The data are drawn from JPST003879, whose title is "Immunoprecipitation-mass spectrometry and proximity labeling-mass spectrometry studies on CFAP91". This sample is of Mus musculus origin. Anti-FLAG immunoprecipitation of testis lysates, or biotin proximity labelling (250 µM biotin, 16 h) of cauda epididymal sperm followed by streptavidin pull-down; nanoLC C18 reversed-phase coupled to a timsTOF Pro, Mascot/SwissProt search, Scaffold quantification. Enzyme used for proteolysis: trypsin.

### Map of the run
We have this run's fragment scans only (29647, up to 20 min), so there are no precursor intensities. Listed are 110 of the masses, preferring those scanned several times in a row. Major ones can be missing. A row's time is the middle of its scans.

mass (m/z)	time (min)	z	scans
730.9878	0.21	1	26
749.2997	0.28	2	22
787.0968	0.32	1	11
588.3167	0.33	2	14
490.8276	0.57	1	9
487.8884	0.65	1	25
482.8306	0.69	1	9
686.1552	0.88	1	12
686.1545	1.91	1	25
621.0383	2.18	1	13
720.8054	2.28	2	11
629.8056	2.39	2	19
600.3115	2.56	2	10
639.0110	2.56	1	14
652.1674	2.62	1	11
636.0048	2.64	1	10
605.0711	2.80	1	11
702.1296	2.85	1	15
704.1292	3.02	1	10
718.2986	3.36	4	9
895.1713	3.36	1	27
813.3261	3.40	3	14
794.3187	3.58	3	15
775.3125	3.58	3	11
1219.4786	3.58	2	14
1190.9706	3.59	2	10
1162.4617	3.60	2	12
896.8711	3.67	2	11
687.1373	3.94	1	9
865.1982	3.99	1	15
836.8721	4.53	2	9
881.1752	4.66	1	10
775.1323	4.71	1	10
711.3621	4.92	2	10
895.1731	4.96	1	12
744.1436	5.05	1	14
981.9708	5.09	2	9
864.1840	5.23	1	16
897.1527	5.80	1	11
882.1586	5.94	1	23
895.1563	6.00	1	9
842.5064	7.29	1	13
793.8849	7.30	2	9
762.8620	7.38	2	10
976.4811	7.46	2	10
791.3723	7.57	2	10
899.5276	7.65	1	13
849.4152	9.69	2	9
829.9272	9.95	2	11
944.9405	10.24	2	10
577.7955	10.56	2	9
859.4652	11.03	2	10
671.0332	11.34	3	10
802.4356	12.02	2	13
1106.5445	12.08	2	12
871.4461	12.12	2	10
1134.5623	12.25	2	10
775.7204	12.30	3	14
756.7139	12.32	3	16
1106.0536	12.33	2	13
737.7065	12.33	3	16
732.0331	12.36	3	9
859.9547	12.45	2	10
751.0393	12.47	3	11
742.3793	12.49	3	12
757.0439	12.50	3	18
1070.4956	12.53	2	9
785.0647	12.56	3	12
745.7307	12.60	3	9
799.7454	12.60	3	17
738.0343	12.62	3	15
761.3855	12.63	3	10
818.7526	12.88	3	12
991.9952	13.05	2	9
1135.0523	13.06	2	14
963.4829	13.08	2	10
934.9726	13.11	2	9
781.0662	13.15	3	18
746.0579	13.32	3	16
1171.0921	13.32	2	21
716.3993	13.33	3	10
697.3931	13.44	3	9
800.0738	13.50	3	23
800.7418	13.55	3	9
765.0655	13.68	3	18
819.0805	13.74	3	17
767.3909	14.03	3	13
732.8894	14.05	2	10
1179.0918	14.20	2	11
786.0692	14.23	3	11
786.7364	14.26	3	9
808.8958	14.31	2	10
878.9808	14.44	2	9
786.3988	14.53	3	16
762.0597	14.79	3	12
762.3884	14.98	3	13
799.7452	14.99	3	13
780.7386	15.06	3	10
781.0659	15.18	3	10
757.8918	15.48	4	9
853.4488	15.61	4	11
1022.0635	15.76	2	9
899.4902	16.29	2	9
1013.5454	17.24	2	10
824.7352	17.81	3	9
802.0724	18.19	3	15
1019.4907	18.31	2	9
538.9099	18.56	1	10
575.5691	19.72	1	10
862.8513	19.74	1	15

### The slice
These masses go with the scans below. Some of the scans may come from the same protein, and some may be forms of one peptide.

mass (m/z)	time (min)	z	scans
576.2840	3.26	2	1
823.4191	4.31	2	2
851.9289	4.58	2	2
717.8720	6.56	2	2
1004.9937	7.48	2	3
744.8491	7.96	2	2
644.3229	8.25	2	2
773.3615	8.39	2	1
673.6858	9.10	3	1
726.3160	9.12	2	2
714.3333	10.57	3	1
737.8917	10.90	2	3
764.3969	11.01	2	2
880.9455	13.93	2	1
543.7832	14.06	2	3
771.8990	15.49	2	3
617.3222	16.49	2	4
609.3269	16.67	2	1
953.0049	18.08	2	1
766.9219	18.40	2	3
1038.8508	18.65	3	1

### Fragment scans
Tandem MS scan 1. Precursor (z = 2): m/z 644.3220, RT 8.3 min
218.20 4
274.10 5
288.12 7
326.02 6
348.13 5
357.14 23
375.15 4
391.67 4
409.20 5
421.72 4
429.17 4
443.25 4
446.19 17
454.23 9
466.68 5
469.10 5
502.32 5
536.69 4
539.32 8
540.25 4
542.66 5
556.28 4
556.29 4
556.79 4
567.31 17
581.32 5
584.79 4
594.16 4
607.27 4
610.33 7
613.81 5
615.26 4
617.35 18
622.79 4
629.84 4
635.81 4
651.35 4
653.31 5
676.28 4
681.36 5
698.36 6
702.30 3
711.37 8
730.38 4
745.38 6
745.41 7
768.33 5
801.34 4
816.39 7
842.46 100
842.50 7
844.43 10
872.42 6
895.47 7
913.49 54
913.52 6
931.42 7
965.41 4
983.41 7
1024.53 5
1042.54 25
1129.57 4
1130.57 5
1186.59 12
Assignments: 502.32 = y4, 617.35 = y5 +D, 745.41 = y6 +Q, 842.46 = y7 +P, 913.49 = y8 +A, 1042.54 = y9 +E, 1129.57 = y10 +S, 1186.59 = y11 +G, 375.15 = b4, 446.19 = b5 +A, 895.47 = y8-H2O, 1024.53 = y9-H2O, 556.29 = y10-H2O 2+, 556.79 = y10-NH3 2+, 584.79 = y11-H2O 2+, 357.14 = b4-H2O, 768.33 = b8-H2O, 635.81 = precursor-NH3 2+, 274.10 = int(GSE), 288.12 = int(SEA), 454.23 = int(PQDL), 567.31 = int(PQDLL), 1130.57 = y10 M+1
Interpretation: TGSEAPQDLLEK (prob. 99%)

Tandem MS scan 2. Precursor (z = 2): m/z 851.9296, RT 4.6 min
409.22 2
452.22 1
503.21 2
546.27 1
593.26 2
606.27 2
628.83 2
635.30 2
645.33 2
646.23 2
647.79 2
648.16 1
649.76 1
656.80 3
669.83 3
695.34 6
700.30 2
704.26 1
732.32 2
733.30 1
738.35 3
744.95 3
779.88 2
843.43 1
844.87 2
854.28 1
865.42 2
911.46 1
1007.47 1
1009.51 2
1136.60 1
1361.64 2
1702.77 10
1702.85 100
Assignments: 409.22 = y3 +SFR, 911.46 = y9, 1136.60 = y11 +KP, 669.83 = y13 2+ +SD, 738.35 = y14 2+ +H, 452.22 = b4, 695.34 = b6 +DK, 843.43 = precursor-NH3 2+, 1702.85 = precursor
Interpretation: [Carbamidomethyl]-VAHSDKPGSTSAVSFR (prob. 30%); or VAH[Carbamidomethyl]SDKPGSTSAVSFR (prob. 5%)

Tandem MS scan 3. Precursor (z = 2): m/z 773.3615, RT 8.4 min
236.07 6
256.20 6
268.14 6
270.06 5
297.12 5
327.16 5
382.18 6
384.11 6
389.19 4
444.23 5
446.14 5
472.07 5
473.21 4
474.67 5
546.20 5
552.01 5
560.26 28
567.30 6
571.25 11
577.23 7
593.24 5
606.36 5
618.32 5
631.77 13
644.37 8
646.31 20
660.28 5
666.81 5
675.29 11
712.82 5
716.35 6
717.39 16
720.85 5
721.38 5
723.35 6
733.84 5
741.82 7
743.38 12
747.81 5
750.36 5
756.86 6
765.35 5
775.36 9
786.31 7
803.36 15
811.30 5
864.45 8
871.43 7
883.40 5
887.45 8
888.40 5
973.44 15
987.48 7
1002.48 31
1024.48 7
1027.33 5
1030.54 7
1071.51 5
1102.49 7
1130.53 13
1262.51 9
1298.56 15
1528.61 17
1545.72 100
Assignments: 560.26 = y4, 675.29 = y5 +D, 803.36 = y6 +Q, 973.44 = y8 +GL, 1102.49 = y9 +E, 1262.51 = y10 +C[Carbamidomethyl], 631.77 = y10 2+, 444.23 = b3 +[Carbamidomethyl]-LLC[Carbamidomethyl], 743.38 = b6 +EGL, 871.43 = b7 +Q, 786.31 = y6-NH3, 256.20 = a2, 1545.72 = precursor
Interpretation: [Carbamidomethyl]-LLC[Carbamidomethyl]EGLQDPQC[Carbamidomethyl]R (prob. 70%)

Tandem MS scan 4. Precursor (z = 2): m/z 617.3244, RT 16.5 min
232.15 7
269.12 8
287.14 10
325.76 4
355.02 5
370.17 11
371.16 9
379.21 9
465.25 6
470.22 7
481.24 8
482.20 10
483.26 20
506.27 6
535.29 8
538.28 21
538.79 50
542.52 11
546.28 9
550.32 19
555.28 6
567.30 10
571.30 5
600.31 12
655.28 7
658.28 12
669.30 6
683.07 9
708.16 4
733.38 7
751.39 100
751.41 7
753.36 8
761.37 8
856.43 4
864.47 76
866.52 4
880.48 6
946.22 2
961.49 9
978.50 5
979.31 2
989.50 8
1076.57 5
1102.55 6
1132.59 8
Assignments: 379.21 = y3 +FGR, 751.39 = y6 +W[Oxidation]GL, 864.47 = y7 +L, 978.50 = y8 +N, 538.28 = y9 2+ +P, 1132.59 = y10 +G, 370.17 = b4, 483.26 = b5 +L, 961.49 = y8-NH3, 481.24 = y8-NH3 2+, 465.25 = b5-H2O, 269.12 = int(GPN)
Interpretation: TGPNLW[Oxidation]GLFGR (prob. 70%)

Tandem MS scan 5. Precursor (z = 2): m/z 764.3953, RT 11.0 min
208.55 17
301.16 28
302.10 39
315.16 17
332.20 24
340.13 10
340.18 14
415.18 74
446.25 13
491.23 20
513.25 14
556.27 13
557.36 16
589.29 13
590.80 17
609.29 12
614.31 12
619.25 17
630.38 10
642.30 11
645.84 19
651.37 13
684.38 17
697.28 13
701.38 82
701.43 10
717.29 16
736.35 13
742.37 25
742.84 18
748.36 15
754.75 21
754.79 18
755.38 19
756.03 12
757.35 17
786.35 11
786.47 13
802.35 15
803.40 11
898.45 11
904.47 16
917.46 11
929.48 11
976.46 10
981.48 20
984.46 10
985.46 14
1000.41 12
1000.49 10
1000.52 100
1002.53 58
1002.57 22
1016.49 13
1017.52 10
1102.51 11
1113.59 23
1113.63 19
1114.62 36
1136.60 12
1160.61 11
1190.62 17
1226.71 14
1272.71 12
Assignments: 929.48 = y8, 1000.52 = y9 +A, 1113.63 = y10 +L, 1226.71 = y11 +I, 302.10 = b3 +GDE, 415.18 = b4 +I, 755.38 = precursor-H2O 2+
Interpretation: GDEILAATMRPPEK (prob. 90%)

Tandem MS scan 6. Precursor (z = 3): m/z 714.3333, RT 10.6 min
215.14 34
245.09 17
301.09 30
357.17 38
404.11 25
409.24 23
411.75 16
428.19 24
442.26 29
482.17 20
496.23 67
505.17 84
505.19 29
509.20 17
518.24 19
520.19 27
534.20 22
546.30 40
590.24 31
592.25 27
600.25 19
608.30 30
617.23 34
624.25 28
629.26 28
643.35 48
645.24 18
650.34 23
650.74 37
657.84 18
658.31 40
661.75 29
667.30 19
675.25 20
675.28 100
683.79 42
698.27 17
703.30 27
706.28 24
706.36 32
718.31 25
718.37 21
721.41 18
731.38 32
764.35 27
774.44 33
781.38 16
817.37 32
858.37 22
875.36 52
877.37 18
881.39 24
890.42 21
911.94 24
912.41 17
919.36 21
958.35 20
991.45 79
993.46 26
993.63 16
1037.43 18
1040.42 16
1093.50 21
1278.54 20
Assignments: 409.24 = y3 +YVK, 546.30 = y4 +H, 643.35 = y5 +P, 890.42 = y7 +C[Carbamidomethyl]S, 991.45 = y8 +T, 496.23 = y8 2+, 911.94 = y16 2+, 505.17 = b4, 675.28 = b6 +LG, 1037.43 = b9 +AQY, 301.09 = b2-H2O, 600.25 = b5-H2O, 858.37 = b15-NH3 2+, 357.17 = int(ADLG)
Interpretation: [Carbamidomethyl]-C[Carbamidomethyl]TADLGAQYITC[Carbamidomethyl]SPHYVK (prob. 75%)

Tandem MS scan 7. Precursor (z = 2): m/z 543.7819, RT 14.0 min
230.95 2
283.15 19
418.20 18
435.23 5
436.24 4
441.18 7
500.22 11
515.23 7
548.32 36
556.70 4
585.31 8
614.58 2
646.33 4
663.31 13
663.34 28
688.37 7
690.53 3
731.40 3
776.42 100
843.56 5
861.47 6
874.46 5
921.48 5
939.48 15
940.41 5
Assignments: 435.23 = y3 +YPR, 548.32 = y4 +L, 663.34 = y5 +D, 776.42 = y6 +L, 939.48 = y7 +Y, 418.20 = y3-NH3, 921.48 = y7-H2O, 283.15 = a2
Interpretation: FYLDLYPR (prob. 99%)

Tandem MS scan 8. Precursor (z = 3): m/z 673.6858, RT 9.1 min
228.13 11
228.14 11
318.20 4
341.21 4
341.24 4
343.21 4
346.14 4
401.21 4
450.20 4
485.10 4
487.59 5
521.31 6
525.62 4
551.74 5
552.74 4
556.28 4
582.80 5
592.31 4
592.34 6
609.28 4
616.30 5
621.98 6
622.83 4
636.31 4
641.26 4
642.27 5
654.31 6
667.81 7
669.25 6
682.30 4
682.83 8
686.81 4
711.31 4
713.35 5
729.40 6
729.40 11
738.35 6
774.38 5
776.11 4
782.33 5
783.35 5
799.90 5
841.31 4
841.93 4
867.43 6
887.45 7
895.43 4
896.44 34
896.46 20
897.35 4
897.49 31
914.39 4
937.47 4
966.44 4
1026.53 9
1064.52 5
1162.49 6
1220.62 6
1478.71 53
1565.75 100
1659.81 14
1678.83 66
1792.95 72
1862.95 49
Assignments: 521.31 = y5, 592.34 = y6 +A, 729.40 = y7 +H, 897.49 = y9 +PA, 1026.53 = y10 +E, 1220.62 = y12 +GH, 682.83 = y14 2+ +GS, 1478.71 = y16 +GG, 1565.75 = y17 +S, 1678.83 = y18 +L, 896.46 = y19 2+ +L, 1862.95 = y20 +A, 228.14 = b2 +[Carbamidomethyl]-VA, 341.21 = b3 +L, 774.38 = y17-H2O 2+, 887.45 = y19-H2O 2+
Interpretation: [Carbamidomethyl]-VALLSGGGSGHEPAHAGFIGK (prob. 60%)

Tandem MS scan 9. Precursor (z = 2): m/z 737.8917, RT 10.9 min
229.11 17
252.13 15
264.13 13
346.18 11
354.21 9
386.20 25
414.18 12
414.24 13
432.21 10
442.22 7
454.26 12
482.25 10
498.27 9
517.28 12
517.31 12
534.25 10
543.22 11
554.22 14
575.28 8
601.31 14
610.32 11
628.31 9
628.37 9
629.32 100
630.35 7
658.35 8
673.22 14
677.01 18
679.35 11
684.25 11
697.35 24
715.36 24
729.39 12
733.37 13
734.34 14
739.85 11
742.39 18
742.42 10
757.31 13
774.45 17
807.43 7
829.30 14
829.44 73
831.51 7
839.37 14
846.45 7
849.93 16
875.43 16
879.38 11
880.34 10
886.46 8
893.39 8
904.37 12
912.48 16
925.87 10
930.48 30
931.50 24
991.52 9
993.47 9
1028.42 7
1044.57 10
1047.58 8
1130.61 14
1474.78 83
Assignments: 629.32 = y5, 742.42 = y6 +I, 829.44 = y7 +S, 930.48 = y8 +T, 1130.61 = y10 +SL, 432.21 = b5, 733.37 = b8 +LTS, 846.45 = b9 +I, 386.20 = y3-NH3, 912.48 = y8-H2O, 715.36 = b8-H2O, 729.39 = precursor-NH3 2+, 1474.78 = precursor
Interpretation: LGSSSLTSIPEEVR (prob. 90%)

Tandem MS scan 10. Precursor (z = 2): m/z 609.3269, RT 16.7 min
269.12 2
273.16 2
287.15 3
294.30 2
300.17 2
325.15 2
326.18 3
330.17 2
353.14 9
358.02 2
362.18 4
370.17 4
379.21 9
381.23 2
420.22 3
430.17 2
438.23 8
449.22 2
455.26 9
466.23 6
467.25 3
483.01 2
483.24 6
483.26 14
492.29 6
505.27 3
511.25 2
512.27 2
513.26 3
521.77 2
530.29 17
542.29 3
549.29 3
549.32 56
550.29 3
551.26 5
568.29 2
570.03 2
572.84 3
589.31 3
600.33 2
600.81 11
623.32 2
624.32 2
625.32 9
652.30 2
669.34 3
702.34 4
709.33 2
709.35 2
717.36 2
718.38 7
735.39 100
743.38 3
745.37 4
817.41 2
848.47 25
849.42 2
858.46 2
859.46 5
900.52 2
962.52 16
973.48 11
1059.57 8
Assignments: 379.21 = y3 +FGR, 492.29 = y4 +L, 549.32 = y5 +G, 735.39 = y6 +W, 848.47 = y7 +L, 962.52 = y8 +N, 1059.57 = y9 +P, 530.29 = y9 2+, 370.17 = b4, 483.26 = b5 +L, 669.34 = b6 +W, 362.18 = y3-NH3, 521.77 = y9-NH3 2+, 550.29 = y10-NH3 2+, 353.14 = b4-NH3, 466.23 = b5-NH3, 652.30 = b6-NH3, 709.33 = b7-NH3, 455.26 = a5, 600.33 = precursor-H2O 2+, 600.81 = precursor-NH3 2+, 269.12 = int(GPN), 568.29 = int(PNLWG)
Interpretation: TGPNLWGLFGR (prob. 99%)

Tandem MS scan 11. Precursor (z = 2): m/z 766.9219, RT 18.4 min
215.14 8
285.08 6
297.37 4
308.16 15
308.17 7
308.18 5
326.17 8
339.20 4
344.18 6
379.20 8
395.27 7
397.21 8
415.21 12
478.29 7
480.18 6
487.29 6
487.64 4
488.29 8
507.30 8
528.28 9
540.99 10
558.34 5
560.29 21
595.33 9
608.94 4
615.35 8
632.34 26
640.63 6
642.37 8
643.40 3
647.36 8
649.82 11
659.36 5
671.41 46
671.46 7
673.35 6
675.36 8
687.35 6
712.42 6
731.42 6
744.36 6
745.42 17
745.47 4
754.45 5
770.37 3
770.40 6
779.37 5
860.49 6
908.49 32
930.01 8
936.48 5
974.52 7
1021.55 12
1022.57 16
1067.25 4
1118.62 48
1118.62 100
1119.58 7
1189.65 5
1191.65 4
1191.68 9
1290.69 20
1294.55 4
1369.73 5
Assignments: no assignments
Interpretation: not identified

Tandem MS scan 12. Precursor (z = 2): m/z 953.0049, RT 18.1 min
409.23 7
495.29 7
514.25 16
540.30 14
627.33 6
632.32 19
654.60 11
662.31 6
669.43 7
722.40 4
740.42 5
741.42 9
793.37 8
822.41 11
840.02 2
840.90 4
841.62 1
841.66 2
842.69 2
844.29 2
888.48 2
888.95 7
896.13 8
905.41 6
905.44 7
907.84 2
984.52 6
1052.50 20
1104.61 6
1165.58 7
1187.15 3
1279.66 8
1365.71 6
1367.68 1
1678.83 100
Assignments: 632.32 = y5, 905.44 = y7 +LC[Carbamidomethyl], 1052.50 = y8 +F, 1165.58 = y9 +L, 1365.71 = y11 +SI, 1678.83 = y14 +PES, 540.30 = b5, 627.33 = b6 +S, 740.42 = b7 +I, 722.40 = b7-H2O, 514.25 = int(PESSI)
Interpretation: ILPESSILFLC[Carbamidomethyl]DLQEK (prob. 90%)

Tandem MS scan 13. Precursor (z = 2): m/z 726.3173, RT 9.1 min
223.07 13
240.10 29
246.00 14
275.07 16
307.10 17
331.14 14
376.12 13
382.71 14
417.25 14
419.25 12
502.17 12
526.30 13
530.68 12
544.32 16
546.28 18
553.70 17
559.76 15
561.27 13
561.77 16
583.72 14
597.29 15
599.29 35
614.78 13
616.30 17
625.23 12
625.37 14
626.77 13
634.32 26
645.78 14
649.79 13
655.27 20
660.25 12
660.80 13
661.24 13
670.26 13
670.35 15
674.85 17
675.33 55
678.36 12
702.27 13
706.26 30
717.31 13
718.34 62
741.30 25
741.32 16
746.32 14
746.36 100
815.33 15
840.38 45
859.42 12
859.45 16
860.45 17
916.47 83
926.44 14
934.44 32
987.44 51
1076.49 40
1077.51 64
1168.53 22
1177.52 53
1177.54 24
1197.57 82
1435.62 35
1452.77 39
Assignments: 417.25 = y3 +LER, 546.28 = y4 +E, 675.33 = y5 +E, 746.36 = y6 +A, 859.45 = y7 +L, 916.47 = y8 +G, 1076.49 = y9 +C[Carbamidomethyl], 1177.54 = y10 +T, 275.07 = b2 +NC[Carbamidomethyl], 376.12 = b3 +T, 706.26 = b6 +C[Carbamidomethyl]GL, 717.31 = precursor-H2O 2+, 331.14 = int(C[Carbamidomethyl]GL), 860.45 = y7 M+1
Interpretation: NC[Carbamidomethyl]TC[Carbamidomethyl]GLAEELER (prob. 99%)

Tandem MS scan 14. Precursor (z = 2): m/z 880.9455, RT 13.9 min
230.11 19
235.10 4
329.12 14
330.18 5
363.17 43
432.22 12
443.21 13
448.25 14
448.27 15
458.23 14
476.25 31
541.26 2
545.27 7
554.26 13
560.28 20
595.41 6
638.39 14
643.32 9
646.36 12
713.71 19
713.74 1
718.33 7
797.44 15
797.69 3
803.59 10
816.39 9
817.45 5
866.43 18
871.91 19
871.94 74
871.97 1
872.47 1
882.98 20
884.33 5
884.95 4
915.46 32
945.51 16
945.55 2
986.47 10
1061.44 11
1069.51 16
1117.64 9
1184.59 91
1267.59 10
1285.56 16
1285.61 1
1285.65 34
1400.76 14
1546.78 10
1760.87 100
Assignments: 554.26 = y4, 816.39 = y6 +VY, 915.46 = y7 +V, 458.23 = y7 2+, 1184.59 = y10 +PTA, 1285.65 = y11 +T, 643.32 = y11 2+, 363.17 = b3 +QSF, 476.25 = b4 +I, 945.51 = b9, 560.28 = b5-NH3, 871.94 = precursor-H2O 2+
Interpretation: QSFITPTAVVYTYDR (prob. 90%)

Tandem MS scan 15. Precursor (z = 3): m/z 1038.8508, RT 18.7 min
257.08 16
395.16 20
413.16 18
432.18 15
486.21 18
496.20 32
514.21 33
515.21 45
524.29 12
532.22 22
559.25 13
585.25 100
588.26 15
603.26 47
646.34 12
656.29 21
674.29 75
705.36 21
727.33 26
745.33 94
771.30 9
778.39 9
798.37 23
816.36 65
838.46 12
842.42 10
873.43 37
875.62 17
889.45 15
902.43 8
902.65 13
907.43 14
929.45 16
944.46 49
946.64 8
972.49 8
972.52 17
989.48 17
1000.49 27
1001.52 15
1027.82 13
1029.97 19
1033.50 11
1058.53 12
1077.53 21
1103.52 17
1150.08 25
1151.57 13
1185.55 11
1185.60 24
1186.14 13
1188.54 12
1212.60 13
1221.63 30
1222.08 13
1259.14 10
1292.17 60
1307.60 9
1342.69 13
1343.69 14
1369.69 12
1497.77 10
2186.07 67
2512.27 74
Assignments: 873.43 = y9, 944.46 = y10 +A, 1188.54 = y12 +ED, 2186.07 = y22, 1150.08 = y23 2+ +I, 1185.60 = y24 2+ +A, 2512.27 = y26 +AA, 1292.17 = y27 2+ +A, 1342.69 = y28 2+ +T, 532.22 = b5, 603.26 = b6 +A, 674.29 = b7 +A, 745.33 = b8 +A, 816.36 = b9 +A, 929.45 = b10 +I, 1000.49 = b11 +A, 1212.60 = y25-NH3 2+, 413.16 = b4-H2O, 514.21 = b5-H2O, 585.25 = b6-H2O, 656.29 = b7-H2O, 727.33 = b8-H2O, 798.37 = b9-H2O, 1077.53 = b22-NH3 2+, 972.49 = a11
Interpretation: [Acetyl]-ATESTAAAAIAAELVSADKIEDAPAPSTSADK (prob. 90%)

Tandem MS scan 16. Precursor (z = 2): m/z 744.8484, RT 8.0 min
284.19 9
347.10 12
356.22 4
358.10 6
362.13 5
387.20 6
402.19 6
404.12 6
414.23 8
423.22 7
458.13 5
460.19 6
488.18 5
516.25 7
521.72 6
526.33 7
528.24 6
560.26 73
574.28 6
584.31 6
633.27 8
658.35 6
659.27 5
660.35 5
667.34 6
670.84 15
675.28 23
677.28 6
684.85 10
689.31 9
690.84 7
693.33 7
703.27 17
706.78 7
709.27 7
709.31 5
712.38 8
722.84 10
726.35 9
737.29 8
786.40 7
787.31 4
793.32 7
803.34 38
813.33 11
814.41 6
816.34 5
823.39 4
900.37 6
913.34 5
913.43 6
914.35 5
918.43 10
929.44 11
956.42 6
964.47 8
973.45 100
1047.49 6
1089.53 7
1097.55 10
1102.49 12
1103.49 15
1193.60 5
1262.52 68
Assignments: 560.26 = y4, 675.28 = y5 +D, 803.34 = y6 +Q, 973.45 = y8 +GL, 1102.49 = y9 +E, 1262.52 = y10 +C[Carbamidomethyl], 387.20 = b3 +LLC[Carbamidomethyl], 516.25 = b4 +E, 814.41 = b7 +GLQ, 929.44 = b8 +D, 956.42 = y8-NH3, 347.10 = int(C[Carbamidomethyl]EG), 460.19 = int(LC[Carbamidomethyl]EG), 1103.49 = y9 M+1
Interpretation: LLC[Carbamidomethyl]EGLQDPQC[Carbamidomethyl]R (prob. 99%)

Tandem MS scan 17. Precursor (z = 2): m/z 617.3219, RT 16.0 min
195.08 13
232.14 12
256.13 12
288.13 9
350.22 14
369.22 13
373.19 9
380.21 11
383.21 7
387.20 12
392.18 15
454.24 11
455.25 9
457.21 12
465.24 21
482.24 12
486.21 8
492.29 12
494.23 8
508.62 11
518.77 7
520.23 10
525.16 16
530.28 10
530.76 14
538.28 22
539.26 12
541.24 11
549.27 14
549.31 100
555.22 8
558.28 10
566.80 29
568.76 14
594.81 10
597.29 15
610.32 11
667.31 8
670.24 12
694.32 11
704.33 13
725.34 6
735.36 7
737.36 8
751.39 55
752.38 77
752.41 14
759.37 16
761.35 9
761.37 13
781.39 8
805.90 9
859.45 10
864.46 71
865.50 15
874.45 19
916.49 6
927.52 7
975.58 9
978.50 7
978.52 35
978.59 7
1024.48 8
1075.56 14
Compared with scan 10, this peptide measures about 15.99 Da heavier. Recurring here: that scan's y4 and y5. Shifted by that mass, divided by the ion's charge: that scan's y6 to 751.39, y7 to 864.46, y8 to 978.52, y9 to 1075.56, y9 2+ to 538.28.
Assignments: 232.14 = y2 +GR, 492.29 = y4 +LF, 549.31 = y5 +G, 751.39 = y6 +W[Oxidation], 864.46 = y7 +L, 978.52 = y8 +N, 1075.56 = y9 +P, 538.28 = y9 2+, 566.80 = y10 2+ +G, 256.13 = b3 +TGP, 558.28 = y10-NH3 2+, 465.24 = b5-H2O, 667.31 = b6-H2O, 725.34 = b7-NH3
Interpretation: TGPNLW[Oxidation]GLFGR (prob. 90%)

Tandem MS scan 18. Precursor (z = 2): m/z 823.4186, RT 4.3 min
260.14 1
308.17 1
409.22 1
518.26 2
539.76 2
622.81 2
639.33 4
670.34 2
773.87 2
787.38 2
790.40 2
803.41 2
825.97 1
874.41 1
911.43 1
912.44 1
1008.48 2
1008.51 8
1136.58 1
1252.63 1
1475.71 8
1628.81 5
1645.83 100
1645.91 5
Assignments: 409.22 = y3 +SFR, 1008.51 = y10, 1475.71 = y14, 773.87 = y15 2+ +A, 308.17 = b3 +VAH
Interpretation: VAHSDKPGSTSAVSFR (prob. 90%)

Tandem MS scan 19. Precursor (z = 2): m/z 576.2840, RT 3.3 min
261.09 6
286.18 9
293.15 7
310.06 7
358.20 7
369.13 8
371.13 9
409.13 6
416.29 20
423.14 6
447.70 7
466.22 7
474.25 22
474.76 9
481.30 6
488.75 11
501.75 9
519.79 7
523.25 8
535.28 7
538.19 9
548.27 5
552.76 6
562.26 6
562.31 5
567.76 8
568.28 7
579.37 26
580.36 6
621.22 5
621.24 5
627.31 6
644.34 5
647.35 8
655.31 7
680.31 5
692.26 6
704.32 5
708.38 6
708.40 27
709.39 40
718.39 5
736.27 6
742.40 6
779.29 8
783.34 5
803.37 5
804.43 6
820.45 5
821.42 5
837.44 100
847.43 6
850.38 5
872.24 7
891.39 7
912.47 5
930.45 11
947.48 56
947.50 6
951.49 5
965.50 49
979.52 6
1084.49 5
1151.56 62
Assignments: 416.29 = y3 +IKR, 579.37 = y4 +Y, 708.40 = y5 +E, 837.44 = y6 +E, 965.50 = y7 +Q, 736.27 = b6, 947.50 = y7-H2O, 474.25 = y7-H2O 2+, 567.76 = precursor-NH3 2+, 1151.56 = precursor
Interpretation: DAQEEYIKR (prob. 99%)

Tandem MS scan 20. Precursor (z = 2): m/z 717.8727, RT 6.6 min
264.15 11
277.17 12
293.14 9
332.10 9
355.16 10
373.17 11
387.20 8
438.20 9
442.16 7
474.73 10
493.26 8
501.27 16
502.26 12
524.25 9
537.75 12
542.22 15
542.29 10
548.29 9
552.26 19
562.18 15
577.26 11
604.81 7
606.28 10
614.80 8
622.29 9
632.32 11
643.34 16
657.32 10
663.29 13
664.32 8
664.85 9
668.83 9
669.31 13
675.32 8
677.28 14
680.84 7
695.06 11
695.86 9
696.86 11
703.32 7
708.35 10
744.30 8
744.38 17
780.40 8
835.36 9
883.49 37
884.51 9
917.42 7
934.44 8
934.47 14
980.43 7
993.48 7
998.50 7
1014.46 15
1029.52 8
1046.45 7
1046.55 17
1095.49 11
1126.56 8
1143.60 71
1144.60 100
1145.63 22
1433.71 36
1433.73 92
Assignments: 501.27 = y4, 883.49 = y8, 1046.55 = y9 +Y, 1143.60 = y10 +P, 552.26 = b4, 934.47 = b8, 1029.52 = y9-NH3, 1126.56 = y10-NH3, 632.32 = y11-NH3 2+, 264.15 = a2, 1144.60 = y10 M+1
Interpretation: [Carbamidomethyl]-PHPYPALTPEQK (prob. 35%)

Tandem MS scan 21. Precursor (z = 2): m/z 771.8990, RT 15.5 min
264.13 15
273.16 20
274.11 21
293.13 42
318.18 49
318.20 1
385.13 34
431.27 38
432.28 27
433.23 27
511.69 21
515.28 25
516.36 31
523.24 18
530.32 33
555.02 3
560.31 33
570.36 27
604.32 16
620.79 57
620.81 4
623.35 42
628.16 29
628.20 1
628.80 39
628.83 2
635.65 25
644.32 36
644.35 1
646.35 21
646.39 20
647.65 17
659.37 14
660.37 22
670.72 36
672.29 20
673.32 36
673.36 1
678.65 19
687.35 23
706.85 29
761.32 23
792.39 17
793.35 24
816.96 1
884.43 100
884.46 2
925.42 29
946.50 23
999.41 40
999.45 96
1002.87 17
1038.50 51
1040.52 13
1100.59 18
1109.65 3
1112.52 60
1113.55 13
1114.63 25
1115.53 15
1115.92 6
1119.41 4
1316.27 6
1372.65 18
Assignments: 673.32 = y5, 884.43 = y7 +NP, 999.45 = y8 +D, 1112.52 = y9 +L, 318.18 = b3 +VAF, 431.27 = b4 +L, 659.37 = b6 +LD, 604.32 = y10-H2O 2+, 1100.59 = b10-H2O
Interpretation: VAFLLDNPTFYSR (prob. 90%)

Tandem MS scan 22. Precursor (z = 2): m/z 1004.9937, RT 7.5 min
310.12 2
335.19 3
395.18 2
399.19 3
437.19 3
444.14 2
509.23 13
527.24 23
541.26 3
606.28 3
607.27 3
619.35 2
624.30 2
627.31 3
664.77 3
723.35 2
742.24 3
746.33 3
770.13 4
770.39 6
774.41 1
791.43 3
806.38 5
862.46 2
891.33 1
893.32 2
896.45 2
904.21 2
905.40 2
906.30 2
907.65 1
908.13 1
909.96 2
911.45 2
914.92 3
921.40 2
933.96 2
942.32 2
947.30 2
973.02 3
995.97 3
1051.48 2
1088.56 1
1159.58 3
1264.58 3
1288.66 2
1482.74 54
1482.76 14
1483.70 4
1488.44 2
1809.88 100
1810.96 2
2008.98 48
Assignments: 335.19 = y3 +TSK, 619.35 = y7, 791.43 = y9 +TA, 862.46 = y10 +A, 1088.56 = y12 +PE, 1159.58 = y13 +A, 1482.74 = y16 +PPE, 806.38 = y17 2+ +E, 1809.88 = y19 +PT, 527.24 = b5, 624.30 = b6 +P, 774.41 = y9-NH3, 896.45 = y19-H2O 2+, 509.23 = b5-H2O, 606.28 = b6-H2O, 2008.98 = precursor, 399.19 = int(APTE), 541.26 = int(PEATAA)
Interpretation: [Carbamidomethyl]-AAPTEPPEAPEATAAGGVTSK (prob. 40%)

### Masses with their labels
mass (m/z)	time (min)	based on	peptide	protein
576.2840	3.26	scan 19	DAQEEYIKR	a variant or close relative of Aldoa
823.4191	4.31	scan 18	VAHSDKPGSTSAVSFR	Vapa
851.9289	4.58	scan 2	[Carbamidomethyl]-VAHSDKPGSTSAVSFR (only a guess)	Vapa, if the peptide is right
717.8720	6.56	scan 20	[Carbamidomethyl]-PHPYPALTPEQK (only a guess)	Aldoa, if the peptide is right
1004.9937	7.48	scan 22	[Carbamidomethyl]-AAPTEPPEAPEATAAGGVTSK (only a guess)	Tkfc, if the peptide is right
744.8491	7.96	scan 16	LLC[Carbamidomethyl]EGLQDPQC[Carbamidomethyl]R	Rnh1
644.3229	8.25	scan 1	TGSEAPQDLLEK	Thop1
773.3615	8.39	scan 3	[Carbamidomethyl]-LLC[Carbamidomethyl]EGLQDPQC[Carbamidomethyl]R (uncertain)	Rnh1, if the peptide is right
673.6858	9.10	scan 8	[Carbamidomethyl]-VALLSGGGSGHEPAHAGFIGK (uncertain)	Tkfc, if the peptide is right
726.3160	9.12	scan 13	NC[Carbamidomethyl]TC[Carbamidomethyl]GLAEELER	Ciapin1
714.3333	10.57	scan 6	[Carbamidomethyl]-C[Carbamidomethyl]TADLGAQYITC[Carbamidomethyl]SPHYVK (uncertain)	Rnls, if the peptide is right
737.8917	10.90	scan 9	LGSSSLTSIPEEVR	Scyl2
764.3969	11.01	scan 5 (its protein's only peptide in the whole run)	GDEILAATMRPPEK	Ppil2 (rests on one peptide)
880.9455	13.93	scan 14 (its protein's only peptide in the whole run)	QSFITPTAVVYTYDR	Adam5 (rests on one peptide)
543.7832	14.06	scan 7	FYLDLYPR	Thop1 (or a close relative)
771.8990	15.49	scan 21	VAFLLDNPTFYSR	Ift70a2
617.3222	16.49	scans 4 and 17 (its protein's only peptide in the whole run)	TGPNLW[Oxidation]GLFGR	Cyct (rests on one peptide)
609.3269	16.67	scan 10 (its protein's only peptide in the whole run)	TGPNLWGLFGR	Cyct (rests on one peptide)
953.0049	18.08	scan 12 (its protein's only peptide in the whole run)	ILPESSILFLC[Carbamidomethyl]DLQEK	Isoc2a (rests on one peptide)
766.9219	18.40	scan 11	no label	-
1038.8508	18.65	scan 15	[Acetyl]-ATESTAAAAIAAELVSADKIEDAPAPSTSADK	Nasp

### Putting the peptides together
- Scans 1 and 7: 2 peptides of Thimet oligopeptidase (Thop1, Q8C1A5). These scans cover residues 411-418 and 527-538 of its 687 residues. 1 of the peptides could also come from a close relative.